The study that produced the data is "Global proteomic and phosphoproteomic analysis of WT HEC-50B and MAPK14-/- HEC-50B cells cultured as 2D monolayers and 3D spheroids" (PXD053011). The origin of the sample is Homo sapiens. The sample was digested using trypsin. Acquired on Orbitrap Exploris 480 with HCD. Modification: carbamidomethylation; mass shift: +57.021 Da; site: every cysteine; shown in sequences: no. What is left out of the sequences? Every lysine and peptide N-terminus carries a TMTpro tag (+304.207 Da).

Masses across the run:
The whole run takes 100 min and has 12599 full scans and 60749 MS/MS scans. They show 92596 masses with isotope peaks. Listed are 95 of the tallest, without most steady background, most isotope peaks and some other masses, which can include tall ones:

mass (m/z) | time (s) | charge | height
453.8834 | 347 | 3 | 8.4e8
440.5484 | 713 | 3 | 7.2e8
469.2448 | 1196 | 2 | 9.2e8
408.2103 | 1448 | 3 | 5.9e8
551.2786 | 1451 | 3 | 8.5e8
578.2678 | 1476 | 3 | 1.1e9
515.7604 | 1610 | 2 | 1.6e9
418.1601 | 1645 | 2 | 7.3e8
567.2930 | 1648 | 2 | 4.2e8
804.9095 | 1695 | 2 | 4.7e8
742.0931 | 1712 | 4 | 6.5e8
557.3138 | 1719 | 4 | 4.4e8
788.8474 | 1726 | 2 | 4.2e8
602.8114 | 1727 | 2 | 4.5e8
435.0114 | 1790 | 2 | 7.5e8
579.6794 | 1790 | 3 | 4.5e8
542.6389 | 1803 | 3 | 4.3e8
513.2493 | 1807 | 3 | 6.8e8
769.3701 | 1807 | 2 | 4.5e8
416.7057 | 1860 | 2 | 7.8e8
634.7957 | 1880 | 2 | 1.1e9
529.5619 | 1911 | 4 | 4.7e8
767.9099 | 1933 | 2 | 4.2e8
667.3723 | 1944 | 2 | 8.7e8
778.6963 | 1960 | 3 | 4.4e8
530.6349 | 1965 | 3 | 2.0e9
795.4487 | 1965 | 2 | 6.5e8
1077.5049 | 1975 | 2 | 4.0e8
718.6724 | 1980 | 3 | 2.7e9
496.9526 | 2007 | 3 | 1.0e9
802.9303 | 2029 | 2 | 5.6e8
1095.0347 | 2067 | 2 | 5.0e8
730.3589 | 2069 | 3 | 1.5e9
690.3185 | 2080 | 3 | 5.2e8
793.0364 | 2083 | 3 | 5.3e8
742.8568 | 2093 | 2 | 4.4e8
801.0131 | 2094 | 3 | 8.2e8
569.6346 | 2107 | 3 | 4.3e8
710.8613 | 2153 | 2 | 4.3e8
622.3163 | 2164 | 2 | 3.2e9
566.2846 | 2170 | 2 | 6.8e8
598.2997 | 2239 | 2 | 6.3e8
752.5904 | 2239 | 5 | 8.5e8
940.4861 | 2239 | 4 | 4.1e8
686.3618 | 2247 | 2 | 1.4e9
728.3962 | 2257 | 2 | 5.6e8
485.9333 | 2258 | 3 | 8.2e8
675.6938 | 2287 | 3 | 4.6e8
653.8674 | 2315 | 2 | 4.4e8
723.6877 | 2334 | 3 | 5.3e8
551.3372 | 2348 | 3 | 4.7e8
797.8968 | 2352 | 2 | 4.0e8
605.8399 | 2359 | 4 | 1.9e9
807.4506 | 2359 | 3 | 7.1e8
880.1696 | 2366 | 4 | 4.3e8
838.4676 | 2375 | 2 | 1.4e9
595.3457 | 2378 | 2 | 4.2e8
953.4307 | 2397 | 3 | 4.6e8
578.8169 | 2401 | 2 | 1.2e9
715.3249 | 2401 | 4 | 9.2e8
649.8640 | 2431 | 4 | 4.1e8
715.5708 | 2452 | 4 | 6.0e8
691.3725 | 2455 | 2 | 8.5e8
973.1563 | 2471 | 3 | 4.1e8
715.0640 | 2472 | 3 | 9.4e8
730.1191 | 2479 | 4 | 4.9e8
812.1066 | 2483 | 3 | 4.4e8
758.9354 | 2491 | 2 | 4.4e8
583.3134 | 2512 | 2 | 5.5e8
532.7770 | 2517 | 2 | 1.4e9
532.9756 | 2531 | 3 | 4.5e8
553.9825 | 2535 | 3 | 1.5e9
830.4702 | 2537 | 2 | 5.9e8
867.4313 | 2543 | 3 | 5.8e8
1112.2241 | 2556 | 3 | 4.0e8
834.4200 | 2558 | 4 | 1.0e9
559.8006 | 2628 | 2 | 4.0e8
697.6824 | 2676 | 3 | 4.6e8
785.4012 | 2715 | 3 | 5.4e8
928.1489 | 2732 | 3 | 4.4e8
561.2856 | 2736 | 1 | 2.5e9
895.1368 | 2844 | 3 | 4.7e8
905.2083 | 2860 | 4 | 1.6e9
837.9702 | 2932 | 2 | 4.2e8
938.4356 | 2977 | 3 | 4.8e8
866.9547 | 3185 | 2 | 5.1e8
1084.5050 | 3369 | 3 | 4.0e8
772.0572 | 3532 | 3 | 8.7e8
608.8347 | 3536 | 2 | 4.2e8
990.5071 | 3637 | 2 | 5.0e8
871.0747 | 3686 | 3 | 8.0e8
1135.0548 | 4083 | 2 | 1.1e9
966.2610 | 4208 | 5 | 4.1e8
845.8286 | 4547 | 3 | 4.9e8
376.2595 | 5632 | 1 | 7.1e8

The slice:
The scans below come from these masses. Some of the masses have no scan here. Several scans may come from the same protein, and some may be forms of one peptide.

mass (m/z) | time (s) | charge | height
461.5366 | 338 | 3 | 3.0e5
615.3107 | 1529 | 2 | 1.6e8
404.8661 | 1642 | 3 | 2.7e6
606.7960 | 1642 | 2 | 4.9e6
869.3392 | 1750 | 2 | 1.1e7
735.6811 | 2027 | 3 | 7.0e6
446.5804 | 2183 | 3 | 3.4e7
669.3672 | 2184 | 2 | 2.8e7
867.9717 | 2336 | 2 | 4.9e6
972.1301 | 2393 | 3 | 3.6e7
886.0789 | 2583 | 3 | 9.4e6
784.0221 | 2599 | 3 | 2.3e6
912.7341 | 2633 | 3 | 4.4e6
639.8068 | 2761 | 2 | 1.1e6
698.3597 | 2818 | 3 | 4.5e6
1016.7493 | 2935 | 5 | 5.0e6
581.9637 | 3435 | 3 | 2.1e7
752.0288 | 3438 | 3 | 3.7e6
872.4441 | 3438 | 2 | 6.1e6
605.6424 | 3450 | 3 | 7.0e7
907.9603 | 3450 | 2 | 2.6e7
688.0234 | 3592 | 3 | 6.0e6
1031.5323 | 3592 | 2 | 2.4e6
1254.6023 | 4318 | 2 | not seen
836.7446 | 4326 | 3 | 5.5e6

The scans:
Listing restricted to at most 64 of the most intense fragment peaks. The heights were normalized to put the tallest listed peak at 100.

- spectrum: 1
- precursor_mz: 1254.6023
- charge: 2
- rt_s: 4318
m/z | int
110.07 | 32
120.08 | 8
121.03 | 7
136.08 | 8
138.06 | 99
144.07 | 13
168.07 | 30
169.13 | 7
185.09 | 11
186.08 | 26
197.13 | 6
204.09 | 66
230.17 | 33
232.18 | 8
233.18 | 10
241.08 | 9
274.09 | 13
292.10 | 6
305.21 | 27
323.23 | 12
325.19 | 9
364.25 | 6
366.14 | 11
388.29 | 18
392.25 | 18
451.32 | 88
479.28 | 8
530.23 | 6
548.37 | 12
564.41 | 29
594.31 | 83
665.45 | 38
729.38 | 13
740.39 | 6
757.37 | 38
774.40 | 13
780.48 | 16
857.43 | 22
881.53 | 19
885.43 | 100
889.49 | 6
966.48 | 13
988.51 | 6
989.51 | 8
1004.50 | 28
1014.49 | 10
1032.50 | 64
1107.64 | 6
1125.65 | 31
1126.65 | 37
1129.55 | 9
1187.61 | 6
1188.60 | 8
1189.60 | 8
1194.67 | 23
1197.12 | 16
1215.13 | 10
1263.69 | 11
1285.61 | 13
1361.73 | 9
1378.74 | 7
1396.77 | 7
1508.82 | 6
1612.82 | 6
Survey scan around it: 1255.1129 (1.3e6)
Fragment ions:
451.32 y1 +K
564.41 y2 +L
665.45 y3 +T
780.48 y4 +D
881.53 y5 +T
1125.65 y7 +PF
392.25 b1 +S
479.28 b2 +S
594.31 b3 +D
757.37 b4 +Y
885.43 b5 +Q
1032.50 b6 +F
1129.55 b7 +P
1107.64 y7-H2O
1194.67 y8-H3PO4
1378.74 y10-H3PO4
966.48 y14-H3PO4++
1014.49 b6-H2O
1285.61 b9-H3PO4
364.25 a1
729.38 a4
857.43 a5
1004.50 a6
185.09 internal-PS
120.08 immonium F
136.08 immonium Y
305.21 intact tag
1126.65 y7 13C
Shortlist: {"SSDYQFPSS(+79.97)PFTDTLK": "85%", "SSDYQFPS(+79.97)SPFTDTLK": "5%"}
The fragments leave the site open.

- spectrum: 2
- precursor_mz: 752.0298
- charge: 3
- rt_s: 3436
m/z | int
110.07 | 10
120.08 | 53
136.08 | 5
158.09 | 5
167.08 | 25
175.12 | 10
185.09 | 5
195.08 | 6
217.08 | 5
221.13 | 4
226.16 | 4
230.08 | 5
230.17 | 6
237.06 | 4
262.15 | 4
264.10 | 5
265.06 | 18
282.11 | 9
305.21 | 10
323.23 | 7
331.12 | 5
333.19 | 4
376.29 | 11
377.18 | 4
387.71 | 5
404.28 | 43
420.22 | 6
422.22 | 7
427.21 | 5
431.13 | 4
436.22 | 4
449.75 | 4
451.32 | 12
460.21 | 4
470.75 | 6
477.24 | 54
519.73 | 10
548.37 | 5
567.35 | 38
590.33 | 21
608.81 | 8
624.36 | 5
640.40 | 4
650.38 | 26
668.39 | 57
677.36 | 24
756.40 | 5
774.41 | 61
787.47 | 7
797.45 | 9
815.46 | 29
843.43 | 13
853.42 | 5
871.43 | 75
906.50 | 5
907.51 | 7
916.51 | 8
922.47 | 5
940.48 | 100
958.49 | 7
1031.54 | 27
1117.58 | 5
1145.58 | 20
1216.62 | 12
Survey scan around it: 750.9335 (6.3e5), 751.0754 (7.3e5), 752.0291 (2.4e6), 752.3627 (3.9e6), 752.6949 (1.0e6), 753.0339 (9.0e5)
Fragment ions:
175.12 y1 +R
262.15 y2 +S
333.19 y3 +A
420.22 y4 +S
477.24 y5 +G
590.33 y6 +I
677.36 y7 +S
774.41 y8 +P
387.71 y8++
519.73 y10++ +PS(+79.97)
404.28 b1 +V
567.35 b2 +Y
668.39 b3 +T
815.46 b4 +F
916.51 b5 +T
1031.54 b6 +D
1145.58 b7 +N
1216.62 b8 +A
158.09 y1-NH3
460.21 y5-NH3
756.40 y8-H2O
843.43 y9-H3PO4
422.22 y9-H3PO4++
940.48 y10-H3PO4
470.75 y10-H3PO4++
650.38 b3-H2O
797.45 b4-H2O
376.29 a1
640.40 a3
787.47 a4
1117.58 a7
167.08 internal-PS-H2O
185.09 internal-PS
217.08 internal-TD
230.08 internal-DN
237.06 internal-PS(+79.97)-CO
265.06 internal-PS(+79.97)
331.12 internal-TDN
120.08 immonium F
136.08 immonium Y
305.21 intact tag
Shortlist: {"VYTFTDNAPS(+79.97)PSIGSASR": "99%"}

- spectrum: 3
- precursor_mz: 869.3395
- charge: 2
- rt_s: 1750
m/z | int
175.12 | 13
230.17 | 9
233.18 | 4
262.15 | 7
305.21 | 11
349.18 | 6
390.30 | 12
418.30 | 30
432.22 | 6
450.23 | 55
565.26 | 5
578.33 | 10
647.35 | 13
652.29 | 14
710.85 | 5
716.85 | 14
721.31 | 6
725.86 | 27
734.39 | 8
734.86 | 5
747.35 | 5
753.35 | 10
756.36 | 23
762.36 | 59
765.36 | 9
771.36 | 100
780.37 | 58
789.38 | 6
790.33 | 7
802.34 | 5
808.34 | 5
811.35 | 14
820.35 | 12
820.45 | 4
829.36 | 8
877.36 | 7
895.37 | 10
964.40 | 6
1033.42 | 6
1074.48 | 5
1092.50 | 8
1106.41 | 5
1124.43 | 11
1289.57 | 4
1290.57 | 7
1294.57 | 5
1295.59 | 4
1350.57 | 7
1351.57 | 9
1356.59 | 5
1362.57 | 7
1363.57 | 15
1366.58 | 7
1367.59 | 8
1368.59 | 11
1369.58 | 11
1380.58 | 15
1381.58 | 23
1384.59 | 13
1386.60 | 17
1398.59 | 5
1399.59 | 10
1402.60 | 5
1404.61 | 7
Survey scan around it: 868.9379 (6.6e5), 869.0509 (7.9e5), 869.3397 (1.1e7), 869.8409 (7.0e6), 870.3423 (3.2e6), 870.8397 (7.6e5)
Fragment ions:
175.12 y1 +R
262.15 y2 +S
349.18 y3 +S
450.23 y4 +T
565.26 y5 +D
652.29 y6 +S
418.30 b1 +L
578.33 b2 +C
432.22 y4-H2O
721.31 y7-H3PO4
808.34 y8-H3PO4
895.37 y9-H3PO4
647.35 b3-H3PO4
734.39 b4-H3PO4
390.30 a1
820.35 p-H3PO4++
305.21 intact tag
Shortlist: {"LCS(+79.97)SSS(+79.97)SDTSSR": "85%", "LCS(+79.97)SS(+79.97)SSDTSSR": "10%"}
The fragments leave the site open.

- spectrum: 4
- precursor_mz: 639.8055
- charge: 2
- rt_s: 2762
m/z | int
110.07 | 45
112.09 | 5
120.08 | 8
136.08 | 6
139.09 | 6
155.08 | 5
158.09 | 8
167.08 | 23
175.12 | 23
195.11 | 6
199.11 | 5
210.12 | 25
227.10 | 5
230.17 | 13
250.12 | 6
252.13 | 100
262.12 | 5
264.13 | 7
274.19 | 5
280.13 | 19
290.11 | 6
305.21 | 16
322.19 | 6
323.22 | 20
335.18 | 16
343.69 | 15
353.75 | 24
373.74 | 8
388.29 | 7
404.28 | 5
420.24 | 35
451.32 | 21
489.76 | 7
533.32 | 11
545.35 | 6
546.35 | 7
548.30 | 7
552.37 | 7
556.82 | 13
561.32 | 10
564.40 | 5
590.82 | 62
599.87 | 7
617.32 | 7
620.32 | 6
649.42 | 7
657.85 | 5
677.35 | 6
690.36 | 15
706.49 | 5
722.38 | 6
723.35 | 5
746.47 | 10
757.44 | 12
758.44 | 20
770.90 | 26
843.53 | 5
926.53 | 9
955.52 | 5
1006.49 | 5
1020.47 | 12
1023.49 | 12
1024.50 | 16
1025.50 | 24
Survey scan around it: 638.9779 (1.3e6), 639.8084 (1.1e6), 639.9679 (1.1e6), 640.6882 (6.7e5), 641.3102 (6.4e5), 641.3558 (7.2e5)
Fragment ions:
175.12 y1 +R
322.19 y2 +F
620.32 b3 +ADE
677.35 b4 +G
158.09 y1-NH3
561.32 y5-H3PO4
690.36 y6-H3PO4
590.82 p-H3PO4++
112.09 immonium R-NH3
120.08 immonium F
305.21 intact tag
Shortlist: {"ADEGIS(+79.97)FR": "98%"}

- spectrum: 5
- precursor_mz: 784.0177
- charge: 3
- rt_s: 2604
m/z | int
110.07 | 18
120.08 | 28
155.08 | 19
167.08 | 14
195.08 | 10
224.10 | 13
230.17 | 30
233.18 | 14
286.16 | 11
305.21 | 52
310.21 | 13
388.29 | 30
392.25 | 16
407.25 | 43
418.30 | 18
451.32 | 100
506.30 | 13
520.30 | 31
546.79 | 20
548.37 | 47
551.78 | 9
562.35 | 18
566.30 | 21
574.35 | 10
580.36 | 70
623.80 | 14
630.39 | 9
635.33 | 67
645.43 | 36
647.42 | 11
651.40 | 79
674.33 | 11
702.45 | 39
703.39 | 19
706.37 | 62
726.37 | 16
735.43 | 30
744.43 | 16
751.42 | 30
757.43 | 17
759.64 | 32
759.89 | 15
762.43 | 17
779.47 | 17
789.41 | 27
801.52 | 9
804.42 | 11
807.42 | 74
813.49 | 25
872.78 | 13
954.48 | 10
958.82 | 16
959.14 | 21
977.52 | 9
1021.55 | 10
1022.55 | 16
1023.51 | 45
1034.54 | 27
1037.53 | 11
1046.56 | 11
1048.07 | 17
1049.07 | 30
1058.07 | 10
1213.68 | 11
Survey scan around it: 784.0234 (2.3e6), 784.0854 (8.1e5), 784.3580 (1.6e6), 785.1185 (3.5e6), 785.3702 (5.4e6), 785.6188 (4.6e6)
Fragment ions:
451.32 y1 +K
580.36 y2 +E
651.40 y3 +A
392.25 b1 +S
520.30 b2 +Q
635.33 b3 +D
706.37 b4 +A
807.42 b5 +T
954.48 b6 +F
562.35 y2-H2O
762.43 y4-NH3
977.52 y6-H3PO4
1034.54 y7-H3PO4
566.30 y8-H3PO4++
789.41 b5-H2O
1023.51 b7-H3PO4
155.08 internal-PG
120.08 immonium F
305.21 intact tag
Shortlist: {"SQDATFS(+79.97)PGS(+79.97)EQAEK": "90%"}

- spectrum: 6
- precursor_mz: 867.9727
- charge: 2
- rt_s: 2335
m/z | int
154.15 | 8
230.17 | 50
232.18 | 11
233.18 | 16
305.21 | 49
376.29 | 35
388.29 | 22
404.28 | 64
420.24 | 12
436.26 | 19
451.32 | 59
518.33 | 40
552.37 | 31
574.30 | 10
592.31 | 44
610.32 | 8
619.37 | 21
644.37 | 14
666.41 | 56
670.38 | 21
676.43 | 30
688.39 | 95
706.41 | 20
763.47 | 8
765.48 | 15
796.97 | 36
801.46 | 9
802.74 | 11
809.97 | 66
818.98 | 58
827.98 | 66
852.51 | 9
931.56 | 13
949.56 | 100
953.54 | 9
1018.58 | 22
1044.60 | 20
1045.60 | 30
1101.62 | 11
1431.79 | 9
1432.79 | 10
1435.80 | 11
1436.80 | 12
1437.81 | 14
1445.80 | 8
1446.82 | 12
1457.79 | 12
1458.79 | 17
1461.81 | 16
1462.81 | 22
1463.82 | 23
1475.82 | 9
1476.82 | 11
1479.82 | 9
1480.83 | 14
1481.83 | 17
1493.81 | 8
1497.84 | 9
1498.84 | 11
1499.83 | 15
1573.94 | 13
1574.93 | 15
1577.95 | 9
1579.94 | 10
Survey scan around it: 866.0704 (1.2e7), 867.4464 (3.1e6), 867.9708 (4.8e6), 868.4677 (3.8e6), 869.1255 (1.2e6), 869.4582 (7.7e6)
Fragment ions:
451.32 y1 +K
552.37 y2 +T
666.41 y3 +N
765.48 y4 +V
852.51 y5 +S
949.56 y6 +P
404.28 b1 +V
518.33 b2 +N
619.37 b3 +T
931.56 y6-H2O
1018.58 y7-H3PO4
688.39 b4-H3PO4
376.29 a1
818.98 p-H3PO4++
305.21 intact tag
Shortlist: {"VNTS(+79.97)PSVNTK": "90%"}

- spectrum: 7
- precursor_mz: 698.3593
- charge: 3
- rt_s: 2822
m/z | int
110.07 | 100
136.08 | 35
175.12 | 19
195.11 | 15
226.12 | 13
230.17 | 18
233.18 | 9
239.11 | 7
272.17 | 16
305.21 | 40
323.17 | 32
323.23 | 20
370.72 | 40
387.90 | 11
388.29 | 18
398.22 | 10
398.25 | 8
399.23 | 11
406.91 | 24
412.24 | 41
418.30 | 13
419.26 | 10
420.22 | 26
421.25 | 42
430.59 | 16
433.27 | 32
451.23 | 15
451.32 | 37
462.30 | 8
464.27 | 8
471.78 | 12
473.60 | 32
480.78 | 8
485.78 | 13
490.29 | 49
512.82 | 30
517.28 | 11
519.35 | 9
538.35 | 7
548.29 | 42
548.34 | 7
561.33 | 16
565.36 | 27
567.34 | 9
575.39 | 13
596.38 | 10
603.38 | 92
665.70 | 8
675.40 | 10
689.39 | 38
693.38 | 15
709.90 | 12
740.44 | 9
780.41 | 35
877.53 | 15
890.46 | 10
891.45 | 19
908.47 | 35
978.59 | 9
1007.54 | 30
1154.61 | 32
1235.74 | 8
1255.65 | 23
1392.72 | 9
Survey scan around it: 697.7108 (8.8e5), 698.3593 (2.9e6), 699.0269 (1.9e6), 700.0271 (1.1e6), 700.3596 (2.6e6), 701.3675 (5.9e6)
Fragment ions:
175.12 y1 +R
567.34 y5
419.26 b1 +N
490.29 b2 +A
603.38 b3 +I
740.44 b4 +H
370.72 b4++
421.25 b5++ +T
693.38 y7-H3PO4
780.41 y8-H3PO4
908.47 y9-H3PO4
1007.54 y10-H3PO4
1154.61 y11-H3PO4
1255.65 y12-H3PO4
1392.72 y13-H3PO4
412.24 b5-H2O++
485.78 b6-H2O++
462.30 a2
575.39 a3
665.70 p-H3PO4+++
239.11 internal-HT
110.07 immonium H
305.21 intact tag
Shortlist: {"NAIHTFVQSGS(+79.97)HLAAR": "95%"}

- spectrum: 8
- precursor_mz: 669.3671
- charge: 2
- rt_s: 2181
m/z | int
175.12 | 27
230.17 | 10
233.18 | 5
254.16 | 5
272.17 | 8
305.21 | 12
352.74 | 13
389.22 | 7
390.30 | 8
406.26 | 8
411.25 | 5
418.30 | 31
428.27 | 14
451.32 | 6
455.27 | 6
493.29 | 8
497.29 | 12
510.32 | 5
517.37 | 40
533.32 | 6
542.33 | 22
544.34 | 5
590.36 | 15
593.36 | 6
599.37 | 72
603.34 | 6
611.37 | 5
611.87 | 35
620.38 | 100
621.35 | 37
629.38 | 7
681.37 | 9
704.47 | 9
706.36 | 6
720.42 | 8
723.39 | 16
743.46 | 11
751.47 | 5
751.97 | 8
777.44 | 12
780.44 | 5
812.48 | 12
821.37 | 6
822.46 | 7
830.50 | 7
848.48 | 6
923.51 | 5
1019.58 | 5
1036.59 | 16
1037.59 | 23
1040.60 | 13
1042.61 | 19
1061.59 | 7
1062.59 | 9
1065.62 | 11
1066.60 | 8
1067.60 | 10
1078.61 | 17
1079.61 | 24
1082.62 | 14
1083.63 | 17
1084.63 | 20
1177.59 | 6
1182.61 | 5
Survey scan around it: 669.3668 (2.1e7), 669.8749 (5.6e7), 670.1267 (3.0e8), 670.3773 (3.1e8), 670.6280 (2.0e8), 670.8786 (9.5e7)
Fragment ions:
175.12 y1 +R
428.27 y3 +PR
821.37 y6 +PES(+79.97)
418.30 b1 +L
517.37 b2 +V
743.46 b4 +PE
411.25 y3-NH3
497.29 y4-H3PO4
723.39 y6-H3PO4
822.46 y7-H3PO4
812.48 b5-H3PO4
533.32 b7-H3PO4++
390.30 a1
620.38 p-H3PO4++
305.21 intact tag
Shortlist: {"LVPES(+79.97)PRR": "99%"}

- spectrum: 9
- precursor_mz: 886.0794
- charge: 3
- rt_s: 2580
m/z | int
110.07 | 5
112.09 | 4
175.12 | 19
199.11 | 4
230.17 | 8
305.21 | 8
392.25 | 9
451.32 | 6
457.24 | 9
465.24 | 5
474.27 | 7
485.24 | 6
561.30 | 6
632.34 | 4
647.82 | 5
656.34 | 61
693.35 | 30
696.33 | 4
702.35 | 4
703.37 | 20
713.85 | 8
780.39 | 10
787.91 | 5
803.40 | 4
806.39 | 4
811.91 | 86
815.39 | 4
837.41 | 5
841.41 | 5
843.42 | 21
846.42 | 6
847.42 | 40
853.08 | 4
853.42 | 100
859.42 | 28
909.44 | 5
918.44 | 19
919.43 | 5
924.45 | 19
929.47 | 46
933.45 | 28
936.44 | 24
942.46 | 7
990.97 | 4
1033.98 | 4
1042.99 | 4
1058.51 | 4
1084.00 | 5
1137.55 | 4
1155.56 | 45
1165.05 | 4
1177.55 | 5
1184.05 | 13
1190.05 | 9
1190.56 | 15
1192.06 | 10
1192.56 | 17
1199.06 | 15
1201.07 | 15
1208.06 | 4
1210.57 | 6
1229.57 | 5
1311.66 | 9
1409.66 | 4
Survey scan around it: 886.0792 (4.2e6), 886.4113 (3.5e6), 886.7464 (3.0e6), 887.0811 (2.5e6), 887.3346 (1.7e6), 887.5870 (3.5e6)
Fragment ions:
175.12 y1 +R
474.27 y4 +PTT
561.30 y5 +S
632.34 y6 +A
703.37 y7 +A
929.47 y9 +PE
465.24 y9++
1058.51 y10 +E
1155.56 y11 +P
1311.66 y12 +R
656.34 y12++
713.85 y13++ +D
811.91 y15++ +PV
392.25 b1 +S
693.35 b3 +WD
780.39 b4 +S
457.24 y4-NH3
815.39 y8-NH3
1137.55 y11-H2O
647.82 y12-NH3++
1409.66 y13-NH3
803.40 y15-NH3++
846.42 y16-H3PO4++
933.45 y18-H3PO4++
990.97 y19-H3PO4++
1084.00 y20-H3PO4++
936.44 b6-H3PO4
702.35 b10-H3PO4++
1042.99 b17-H3PO4++
853.42 p-H3PO4+++
199.11 internal-PT
112.09 immonium R-NH3
305.21 intact tag
Shortlist: {"SWDSSS(+79.97)PVDRPEPEAASPTTR": "95%"}

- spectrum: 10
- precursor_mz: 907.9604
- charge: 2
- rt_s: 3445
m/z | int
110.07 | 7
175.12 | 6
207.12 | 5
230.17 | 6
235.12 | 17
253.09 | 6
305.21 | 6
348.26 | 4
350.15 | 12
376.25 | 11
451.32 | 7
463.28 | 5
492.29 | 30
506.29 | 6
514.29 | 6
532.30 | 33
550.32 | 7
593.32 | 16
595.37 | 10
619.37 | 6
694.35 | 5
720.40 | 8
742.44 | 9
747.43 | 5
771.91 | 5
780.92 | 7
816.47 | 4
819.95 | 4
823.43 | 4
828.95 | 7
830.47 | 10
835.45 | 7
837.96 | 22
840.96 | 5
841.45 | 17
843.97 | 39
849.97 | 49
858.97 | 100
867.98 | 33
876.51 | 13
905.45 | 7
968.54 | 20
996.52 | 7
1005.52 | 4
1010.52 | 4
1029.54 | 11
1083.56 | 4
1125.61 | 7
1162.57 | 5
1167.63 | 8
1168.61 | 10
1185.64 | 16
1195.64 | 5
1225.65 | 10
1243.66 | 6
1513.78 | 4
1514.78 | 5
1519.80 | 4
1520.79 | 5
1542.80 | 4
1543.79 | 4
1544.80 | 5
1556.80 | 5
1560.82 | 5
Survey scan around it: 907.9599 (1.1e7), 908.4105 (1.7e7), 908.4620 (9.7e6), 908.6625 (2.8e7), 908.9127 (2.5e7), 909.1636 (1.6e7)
Fragment ions:
175.12 y1 +R
492.29 y4 +IFG
720.40 y6 +ID
876.51 y7 +R
1185.64 y10 +PPD
593.32 y10++
376.25 b1 +A
463.28 b2 +S
1167.63 y10-H2O
1168.61 y10-NH3
532.30 b3-H3PO4
1225.65 b9-H3PO4
771.91 b12-H3PO4++
348.26 a1
858.97 p-H3PO4++
694.35 internal-PPDRID
305.21 intact tag
Shortlist: {"ASS(+79.97)PPDRIDIFGR": "99%"}

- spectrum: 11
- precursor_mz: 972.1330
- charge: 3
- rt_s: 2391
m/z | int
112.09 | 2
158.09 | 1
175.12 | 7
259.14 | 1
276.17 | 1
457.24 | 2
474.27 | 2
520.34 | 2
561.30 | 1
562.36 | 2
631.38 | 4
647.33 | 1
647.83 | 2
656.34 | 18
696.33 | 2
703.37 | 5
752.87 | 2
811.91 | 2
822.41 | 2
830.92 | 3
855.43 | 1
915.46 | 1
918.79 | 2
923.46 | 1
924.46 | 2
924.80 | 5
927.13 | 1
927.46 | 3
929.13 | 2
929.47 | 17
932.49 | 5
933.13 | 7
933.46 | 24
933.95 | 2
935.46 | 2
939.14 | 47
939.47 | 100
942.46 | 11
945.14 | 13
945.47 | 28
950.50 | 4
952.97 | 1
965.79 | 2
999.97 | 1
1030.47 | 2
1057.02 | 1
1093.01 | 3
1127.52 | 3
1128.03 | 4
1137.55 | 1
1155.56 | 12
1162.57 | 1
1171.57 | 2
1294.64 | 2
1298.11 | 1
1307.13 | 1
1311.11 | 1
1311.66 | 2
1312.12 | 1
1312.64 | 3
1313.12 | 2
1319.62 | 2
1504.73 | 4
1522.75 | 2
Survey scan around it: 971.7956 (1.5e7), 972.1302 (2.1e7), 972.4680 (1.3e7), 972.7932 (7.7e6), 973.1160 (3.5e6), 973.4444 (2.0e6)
Fragment ions:
175.12 y1 +R
276.17 y2 +T
474.27 y4 +PT
561.30 y5 +S
703.37 y7 +AA
929.47 y9 +PE
1155.56 y11 +PE
1311.66 y12 +R
656.34 y12++
811.91 y15++ +PVD
855.43 y16++ +S
942.46 y18++ +SS
999.97 y19++ +D
1093.01 y20++ +W
562.36 b2 +TR
1030.47 b5 +S(+79.97)WD
158.09 y1-NH3
259.14 y2-NH3
457.24 y4-NH3
1137.55 y11-H2O
1294.64 y12-NH3
647.33 y12-H2O++
647.83 y12-NH3++
933.95 y18-NH3++
1127.52 y21-H3PO4++
631.38 b3-H3PO4
932.49 b5-H3PO4
1504.73 b11-H3PO4
752.87 b11-H3PO4++
830.92 b12-H3PO4++
1057.02 b16-H3PO4++
1171.57 b19-H3PO4++
939.14 p-H3PO4+++
965.79 p-H2O+++
112.09 immonium R-NH3
939.47 p-H3PO4+++ 13C
1128.03 y21-H3PO4++ 13C
Shortlist: {"TRS(+79.97)WDSSSPVDRPEPEAASPTTR picked at isotope +1": "98%"}

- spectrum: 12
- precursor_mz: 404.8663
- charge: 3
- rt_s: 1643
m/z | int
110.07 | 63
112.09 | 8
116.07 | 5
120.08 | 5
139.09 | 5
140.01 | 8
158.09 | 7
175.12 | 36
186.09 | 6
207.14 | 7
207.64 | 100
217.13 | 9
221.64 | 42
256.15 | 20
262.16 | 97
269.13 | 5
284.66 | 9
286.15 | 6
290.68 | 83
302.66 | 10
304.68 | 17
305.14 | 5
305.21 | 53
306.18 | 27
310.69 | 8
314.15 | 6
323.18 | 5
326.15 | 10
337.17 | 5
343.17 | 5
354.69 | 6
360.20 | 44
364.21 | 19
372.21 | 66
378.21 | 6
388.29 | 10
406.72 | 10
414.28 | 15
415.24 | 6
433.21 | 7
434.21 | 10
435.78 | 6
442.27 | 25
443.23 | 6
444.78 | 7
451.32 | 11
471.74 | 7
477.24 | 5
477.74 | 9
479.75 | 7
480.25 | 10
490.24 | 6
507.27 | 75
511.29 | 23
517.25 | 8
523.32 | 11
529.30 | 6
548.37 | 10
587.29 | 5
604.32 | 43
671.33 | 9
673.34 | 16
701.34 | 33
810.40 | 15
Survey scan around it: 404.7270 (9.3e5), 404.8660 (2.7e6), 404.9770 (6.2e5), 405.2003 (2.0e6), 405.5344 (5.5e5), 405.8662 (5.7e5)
Fragment ions:
175.12 y1 +R
360.20 y3 +GQ
507.27 y4 +F
604.32 y5 +P
302.66 y5++
442.27 b1 +H
221.64 b1++
305.14 b2++ +S(+79.97)
158.09 y1-NH3
286.15 y2-NH3
343.17 y3-NH3
490.24 y4-NH3
587.29 y5-NH3
673.34 y6-H3PO4
337.17 y6-H3PO4++
511.29 b2-H3PO4
256.15 b2-H3PO4++
304.68 b3-H3PO4++
378.21 b4-H3PO4++
406.72 b5-H3PO4++
414.28 a1
372.21 p-H3PO4+++
186.09 internal-GQ
110.07 immonium H
112.09 immonium R-NH3
120.08 immonium F
305.21 intact tag
Shortlist: {"HS(+79.97)PFGQR": "99%"}

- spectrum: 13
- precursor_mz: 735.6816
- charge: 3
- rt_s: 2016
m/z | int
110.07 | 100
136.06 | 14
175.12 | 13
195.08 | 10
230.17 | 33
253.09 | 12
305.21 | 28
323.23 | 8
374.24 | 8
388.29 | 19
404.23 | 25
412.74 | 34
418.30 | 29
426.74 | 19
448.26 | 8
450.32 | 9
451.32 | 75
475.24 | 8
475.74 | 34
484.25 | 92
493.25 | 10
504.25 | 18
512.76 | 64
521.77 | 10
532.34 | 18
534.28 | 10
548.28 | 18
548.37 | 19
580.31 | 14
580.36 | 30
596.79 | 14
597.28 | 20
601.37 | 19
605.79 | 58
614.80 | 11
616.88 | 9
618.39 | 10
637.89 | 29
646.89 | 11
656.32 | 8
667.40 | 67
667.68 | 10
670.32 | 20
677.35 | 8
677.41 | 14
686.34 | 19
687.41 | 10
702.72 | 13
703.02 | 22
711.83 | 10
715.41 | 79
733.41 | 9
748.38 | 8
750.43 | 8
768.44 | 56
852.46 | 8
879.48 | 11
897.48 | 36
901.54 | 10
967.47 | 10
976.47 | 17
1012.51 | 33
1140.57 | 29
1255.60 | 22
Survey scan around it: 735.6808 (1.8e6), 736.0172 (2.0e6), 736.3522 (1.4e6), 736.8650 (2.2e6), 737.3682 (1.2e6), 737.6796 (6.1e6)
Fragment ions: none
Shortlist: unknown

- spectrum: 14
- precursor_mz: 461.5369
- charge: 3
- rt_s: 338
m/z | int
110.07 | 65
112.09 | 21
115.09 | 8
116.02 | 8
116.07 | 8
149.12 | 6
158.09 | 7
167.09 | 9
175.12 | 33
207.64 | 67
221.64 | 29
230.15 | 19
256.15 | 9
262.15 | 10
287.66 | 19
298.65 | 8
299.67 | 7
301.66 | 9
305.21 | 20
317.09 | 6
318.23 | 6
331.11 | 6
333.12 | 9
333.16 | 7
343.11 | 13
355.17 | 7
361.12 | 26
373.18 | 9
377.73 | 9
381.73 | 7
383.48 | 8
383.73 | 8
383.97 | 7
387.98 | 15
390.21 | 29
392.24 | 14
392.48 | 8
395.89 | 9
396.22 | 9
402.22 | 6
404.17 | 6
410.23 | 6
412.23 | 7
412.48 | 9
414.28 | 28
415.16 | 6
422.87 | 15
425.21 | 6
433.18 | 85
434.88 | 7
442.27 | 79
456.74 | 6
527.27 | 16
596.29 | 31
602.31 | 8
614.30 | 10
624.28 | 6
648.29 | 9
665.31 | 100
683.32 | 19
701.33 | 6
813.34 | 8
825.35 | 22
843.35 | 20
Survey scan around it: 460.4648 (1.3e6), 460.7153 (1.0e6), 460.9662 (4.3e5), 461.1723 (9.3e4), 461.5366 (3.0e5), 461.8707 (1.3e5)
Fragment ions:
175.12 y1 +R
262.15 y2 +S
390.21 y3 +Q
527.27 y4 +H
442.27 b1 +H
221.64 b1++
602.31 b2 +C
301.66 b2++
158.09 y1-NH3
373.18 y3-NH3
596.29 y5-H3PO4
298.65 y5-H3PO4++
683.32 y6-H3PO4
843.35 y7-H3PO4
414.28 a1
110.07 immonium H
112.09 immonium R-NH3
305.21 intact tag
Shortlist: {"HCSS(+79.97)HQSR": "75%", "HCS(+79.97)SHQSR": "25%"}
The fragments leave the site open.

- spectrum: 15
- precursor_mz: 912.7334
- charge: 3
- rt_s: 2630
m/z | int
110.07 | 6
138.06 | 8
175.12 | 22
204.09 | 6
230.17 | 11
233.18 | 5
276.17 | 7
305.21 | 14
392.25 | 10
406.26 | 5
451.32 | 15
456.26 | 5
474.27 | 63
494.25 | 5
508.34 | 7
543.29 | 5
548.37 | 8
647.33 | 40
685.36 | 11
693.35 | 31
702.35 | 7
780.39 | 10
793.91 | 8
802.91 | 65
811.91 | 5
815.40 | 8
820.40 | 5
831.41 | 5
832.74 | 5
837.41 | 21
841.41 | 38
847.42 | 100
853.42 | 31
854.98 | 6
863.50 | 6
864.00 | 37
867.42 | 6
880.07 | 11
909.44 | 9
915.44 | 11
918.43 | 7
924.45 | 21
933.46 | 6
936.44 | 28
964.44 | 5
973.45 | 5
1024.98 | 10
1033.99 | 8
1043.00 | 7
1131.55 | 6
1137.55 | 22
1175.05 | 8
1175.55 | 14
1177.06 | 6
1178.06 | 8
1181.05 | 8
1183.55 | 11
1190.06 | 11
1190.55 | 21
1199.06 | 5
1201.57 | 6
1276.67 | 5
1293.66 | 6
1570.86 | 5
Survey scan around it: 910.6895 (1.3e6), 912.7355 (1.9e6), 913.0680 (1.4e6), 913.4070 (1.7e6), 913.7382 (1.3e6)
Compared with scan 9, this peptide measures about 79.96 Da heavier. The peaks in common include that scan's b1, b3, b4, y1 and y4.
Fragment ions:
175.12 y1 +R
276.17 y2 +T
474.27 y4 +PT
392.25 b1 +S
693.35 b3 +WD
780.39 b4 +S
867.42 b5 +S
456.26 y4-H2O
543.29 y5-H3PO4
685.36 y7-H3PO4
1137.55 y11-H3PO4
1293.66 y12-H3PO4
647.33 y12-H3PO4++
802.91 y15-H3PO4++
936.44 b6-H3PO4
702.35 b10-H3PO4++
815.40 b12-H3PO4++
880.07 p-H3PO4+++
305.21 intact tag
Shortlist: {"SWDSSS(+79.97)PVDRPEPEAAS(+79.97)PTTR": "98%"}

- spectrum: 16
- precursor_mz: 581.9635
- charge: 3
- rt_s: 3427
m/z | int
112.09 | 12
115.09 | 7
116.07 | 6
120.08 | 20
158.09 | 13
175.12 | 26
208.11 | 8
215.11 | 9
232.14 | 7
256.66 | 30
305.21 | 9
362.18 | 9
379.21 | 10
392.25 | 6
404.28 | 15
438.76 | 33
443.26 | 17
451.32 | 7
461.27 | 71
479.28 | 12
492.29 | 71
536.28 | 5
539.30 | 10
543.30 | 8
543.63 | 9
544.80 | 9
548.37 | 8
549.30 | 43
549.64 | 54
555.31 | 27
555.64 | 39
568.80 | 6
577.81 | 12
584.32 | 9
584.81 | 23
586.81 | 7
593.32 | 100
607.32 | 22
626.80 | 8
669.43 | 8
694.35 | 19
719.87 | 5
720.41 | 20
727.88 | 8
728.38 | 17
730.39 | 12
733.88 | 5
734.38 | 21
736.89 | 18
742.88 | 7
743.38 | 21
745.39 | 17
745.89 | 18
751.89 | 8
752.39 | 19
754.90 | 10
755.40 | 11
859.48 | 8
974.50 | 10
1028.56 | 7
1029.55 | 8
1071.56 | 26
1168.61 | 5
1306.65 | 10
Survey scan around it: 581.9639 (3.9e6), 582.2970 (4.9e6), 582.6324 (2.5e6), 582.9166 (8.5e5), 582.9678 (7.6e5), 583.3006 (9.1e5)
Relative to scan 10, the neutral mass is about 71.04 Da lighter. Recurring here: scan 10's y1, y4, y6 and y10++. Moved by the same mass: that scan's b2 to 392.25 (b1 here).
Fragment ions:
175.12 y1 +R
232.14 y2 +G
379.21 y3 +F
492.29 y4 +I
607.32 y5 +D
720.41 y6 +I
438.76 y7++ +R
544.80 y9++ +PD
593.32 y10++ +P
392.25 b1 +S
626.80 b8++
158.09 y1-NH3
215.11 y2-NH3
362.18 y3-NH3
859.48 y7-NH3
974.50 y8-NH3
1071.56 y9-NH3
536.28 y9-NH3++
1168.61 y10-NH3
584.32 y10-H2O++
584.81 y10-NH3++
461.27 b2-H3PO4
577.81 b8-H3PO4++
549.30 p-H3PO4+++
694.35 internal-PPDRID
112.09 immonium R-NH3
120.08 immonium F
305.21 intact tag
549.64 p-H3PO4+++ 13C
Shortlist: {"SS(+79.97)PPDRIDIFGR": "99%"}

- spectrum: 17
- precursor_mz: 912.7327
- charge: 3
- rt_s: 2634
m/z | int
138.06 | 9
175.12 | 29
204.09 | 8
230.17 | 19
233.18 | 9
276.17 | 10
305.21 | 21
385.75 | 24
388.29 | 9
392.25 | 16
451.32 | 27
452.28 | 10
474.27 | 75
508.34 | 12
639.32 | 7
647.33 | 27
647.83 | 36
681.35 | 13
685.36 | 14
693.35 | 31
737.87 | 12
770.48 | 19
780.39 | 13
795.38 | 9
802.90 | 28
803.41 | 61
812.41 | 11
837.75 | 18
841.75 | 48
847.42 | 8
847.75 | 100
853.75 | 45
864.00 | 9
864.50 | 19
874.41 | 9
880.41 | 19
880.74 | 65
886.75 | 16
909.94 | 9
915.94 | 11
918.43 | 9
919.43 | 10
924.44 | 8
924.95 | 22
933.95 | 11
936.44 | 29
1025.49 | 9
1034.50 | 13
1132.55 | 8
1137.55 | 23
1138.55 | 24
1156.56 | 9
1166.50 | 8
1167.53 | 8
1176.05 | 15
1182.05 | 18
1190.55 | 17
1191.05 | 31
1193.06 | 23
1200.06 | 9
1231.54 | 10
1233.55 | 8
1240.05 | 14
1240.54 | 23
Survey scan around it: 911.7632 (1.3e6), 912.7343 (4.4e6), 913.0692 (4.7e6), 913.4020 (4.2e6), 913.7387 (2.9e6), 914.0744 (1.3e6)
Same precursor as scan 15 and at about the same time. Recurring here: scan 15's b1, b3, b4, y1, y2 and y4.
Fragment ions:
175.12 y1 +R
276.17 y2 +T
474.27 y4 +PT
392.25 b1 +S
693.35 b3 +WD
780.39 b4 +S
685.36 y7-H3PO4
1137.55 y11-H3PO4
647.33 y12-H3PO4++
802.90 y15-H3PO4++
936.44 b6-H3PO4
1132.55 b8-H3PO4
305.21 intact tag
647.83 y12-H3PO4++ 13C
1138.55 y11-H3PO4 13C
Shortlist: {"SWDSSS(+79.97)PVDRPEPEAAS(+79.97)PTTR": "75%", "SWDSS(+79.97)SPVDRPEPEAAS(+79.97)PTTR": "20%"}
The fragments leave the site open.

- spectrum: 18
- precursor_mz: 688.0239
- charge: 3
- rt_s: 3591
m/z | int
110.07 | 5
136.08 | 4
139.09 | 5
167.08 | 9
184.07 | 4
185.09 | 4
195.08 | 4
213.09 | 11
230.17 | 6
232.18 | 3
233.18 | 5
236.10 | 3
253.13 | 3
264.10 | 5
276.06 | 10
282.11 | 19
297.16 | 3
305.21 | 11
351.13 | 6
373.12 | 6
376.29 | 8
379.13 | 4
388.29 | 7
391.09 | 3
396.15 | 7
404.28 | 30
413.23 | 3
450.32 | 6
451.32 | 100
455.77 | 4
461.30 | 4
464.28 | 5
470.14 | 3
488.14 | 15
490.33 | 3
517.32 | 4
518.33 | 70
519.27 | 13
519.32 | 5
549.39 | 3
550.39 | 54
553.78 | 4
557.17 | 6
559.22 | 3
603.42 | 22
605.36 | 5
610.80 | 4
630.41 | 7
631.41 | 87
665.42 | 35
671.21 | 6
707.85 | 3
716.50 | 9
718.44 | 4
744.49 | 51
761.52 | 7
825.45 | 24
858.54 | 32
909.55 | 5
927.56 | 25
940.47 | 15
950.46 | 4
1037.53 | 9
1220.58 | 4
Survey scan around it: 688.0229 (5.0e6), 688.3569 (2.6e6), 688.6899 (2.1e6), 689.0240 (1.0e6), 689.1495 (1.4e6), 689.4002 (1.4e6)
Fragment ions:
451.32 y1 +K
550.39 y2 +V
665.42 y3 +D
825.45 y4 +C
413.23 y4++
940.47 y5 +D
1037.53 y6 +P
519.27 y6++
404.28 b1 +V
518.33 b2 +N
631.41 b3 +L
744.49 b4 +L
858.54 b5 +N
553.78 y7-H3PO4++
610.80 y8-H3PO4++
927.56 b6-H3PO4
1220.58 b8-NH3
376.29 a1
490.33 a2
603.42 a3
716.50 a4
185.09 internal-PD-CO
213.09 internal-PD
276.06 internal-DC
373.12 internal-PDC
391.09 internal-DCD
488.14 internal-PDCD
305.21 intact tag
Shortlist: {"VNLLNS(+79.97)PDCDVK": "99%"}

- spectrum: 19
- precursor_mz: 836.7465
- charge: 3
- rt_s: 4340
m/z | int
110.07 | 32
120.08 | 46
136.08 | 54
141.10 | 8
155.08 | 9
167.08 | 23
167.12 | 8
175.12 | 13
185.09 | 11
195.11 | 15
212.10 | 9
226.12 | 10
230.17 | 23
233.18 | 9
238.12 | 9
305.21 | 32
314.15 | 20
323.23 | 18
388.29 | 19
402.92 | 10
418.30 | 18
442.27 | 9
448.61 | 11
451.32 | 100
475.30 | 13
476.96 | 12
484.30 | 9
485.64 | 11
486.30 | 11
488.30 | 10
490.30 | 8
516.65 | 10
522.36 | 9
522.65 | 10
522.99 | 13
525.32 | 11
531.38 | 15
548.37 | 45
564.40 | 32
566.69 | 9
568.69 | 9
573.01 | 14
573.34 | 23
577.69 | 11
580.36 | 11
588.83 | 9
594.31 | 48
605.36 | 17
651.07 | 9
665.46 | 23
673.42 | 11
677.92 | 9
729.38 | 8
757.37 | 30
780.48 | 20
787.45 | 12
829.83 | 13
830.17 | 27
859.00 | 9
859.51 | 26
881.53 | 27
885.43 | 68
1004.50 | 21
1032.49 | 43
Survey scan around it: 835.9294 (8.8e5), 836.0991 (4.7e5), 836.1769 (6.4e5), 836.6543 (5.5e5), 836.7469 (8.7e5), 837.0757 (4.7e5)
The same neutral mass as scan 1, in a different charge state and at about the same time. Shared peaks include scan 1's b4, b5, b6, y1, y2, y3, y4 and y5.
Fragment ions:
451.32 y1 +K
564.40 y2 +L
665.46 y3 +T
780.48 y4 +D
881.53 y5 +T
594.31 b3 +SSD
757.37 b4 +Y
885.43 b5 +Q
1032.49 b6 +F
729.38 a4
1004.50 a6
120.08 immonium F
136.08 immonium Y
305.21 intact tag
Shortlist: {"SSDYQFPSS(+79.97)PFTDTLK": "85%", "SSDYQFPS(+79.97)SPFTDTLK": "15%"}
The fragments leave the site open.

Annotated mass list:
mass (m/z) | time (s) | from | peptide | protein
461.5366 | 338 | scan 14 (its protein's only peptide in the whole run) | HCSS(+79.97)HQSR (site uncertain) | CLK4 (rests on one peptide)
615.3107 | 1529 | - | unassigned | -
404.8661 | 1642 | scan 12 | HS(+79.97)PFGQR | ZNF608
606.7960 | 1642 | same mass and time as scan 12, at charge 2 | HS(+79.97)PFGQR | ZNF608
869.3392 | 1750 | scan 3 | LCS(+79.97)SSS(+79.97)SDTSSR (site uncertain) | ZC3HC1
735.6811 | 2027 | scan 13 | unassigned | -
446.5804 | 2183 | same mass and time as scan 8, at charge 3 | LVPES(+79.97)PRR | ZC3HC1
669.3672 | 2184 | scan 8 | LVPES(+79.97)PRR | ZC3HC1
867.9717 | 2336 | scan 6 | VNTS(+79.97)PSVNTK | ZNF608
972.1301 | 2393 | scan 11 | TRS(+79.97)WDSSSPVDRPEPEAASPTTR picked at isotope +1 | ZC3HC1
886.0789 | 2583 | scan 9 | SWDSSS(+79.97)PVDRPEPEAASPTTR | ZC3HC1
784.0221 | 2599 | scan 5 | SQDATFS(+79.97)PGS(+79.97)EQAEK | ZC3HC1
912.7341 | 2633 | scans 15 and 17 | SWDSSS(+79.97)PVDRPEPEAAS(+79.97)PTTR | ZC3HC1
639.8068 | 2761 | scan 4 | ADEGIS(+79.97)FR | PRDX1
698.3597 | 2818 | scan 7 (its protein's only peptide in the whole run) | NAIHTFVQSGS(+79.97)HLAAR | CAT (rests on one peptide)
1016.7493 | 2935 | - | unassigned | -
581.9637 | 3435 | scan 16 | SS(+79.97)PPDRIDIFGR | ARGLU1
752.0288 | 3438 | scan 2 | VYTFTDNAPS(+79.97)PSIGSASR | ZNF608
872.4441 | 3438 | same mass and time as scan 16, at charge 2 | SS(+79.97)PPDRIDIFGR | ARGLU1
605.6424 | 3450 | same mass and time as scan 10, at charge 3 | ASS(+79.97)PPDRIDIFGR | ARGLU1
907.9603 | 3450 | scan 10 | ASS(+79.97)PPDRIDIFGR | ARGLU1
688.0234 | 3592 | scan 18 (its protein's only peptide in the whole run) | VNLLNS(+79.97)PDCDVK | TTK (rests on one peptide)
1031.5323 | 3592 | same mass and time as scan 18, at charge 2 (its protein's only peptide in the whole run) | VNLLNS(+79.97)PDCDVK | TTK (rests on one peptide)
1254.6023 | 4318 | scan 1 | SSDYQFPSS(+79.97)PFTDTLK (site uncertain) | TASOR
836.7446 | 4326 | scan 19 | SSDYQFPSS(+79.97)PFTDTLK (site uncertain) | TASOR

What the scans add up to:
- Scans 2, 6 and 12: 3 peptides of Zinc finger protein 608 (ZNF608, Q9ULD9). These scans cover residues 886-903, 1399-1408 and 1452-1458 of its 1512 residues.
- Scans 3, 5, 8, 9, 11, 15 and 17: 5 peptides of Zinc finger C3HC-type protein 1 (ZC3HC1, Q86WB0). These scans cover residues 317-324, 329-343, 352-374 and 405-416 of its 502 residues.
- Scans 10 and 16: 2 peptides of Arginine and glutamate-rich protein 1 (ARGLU1, Q9NWB6). These scans cover residues 75-87 of its 273 residues.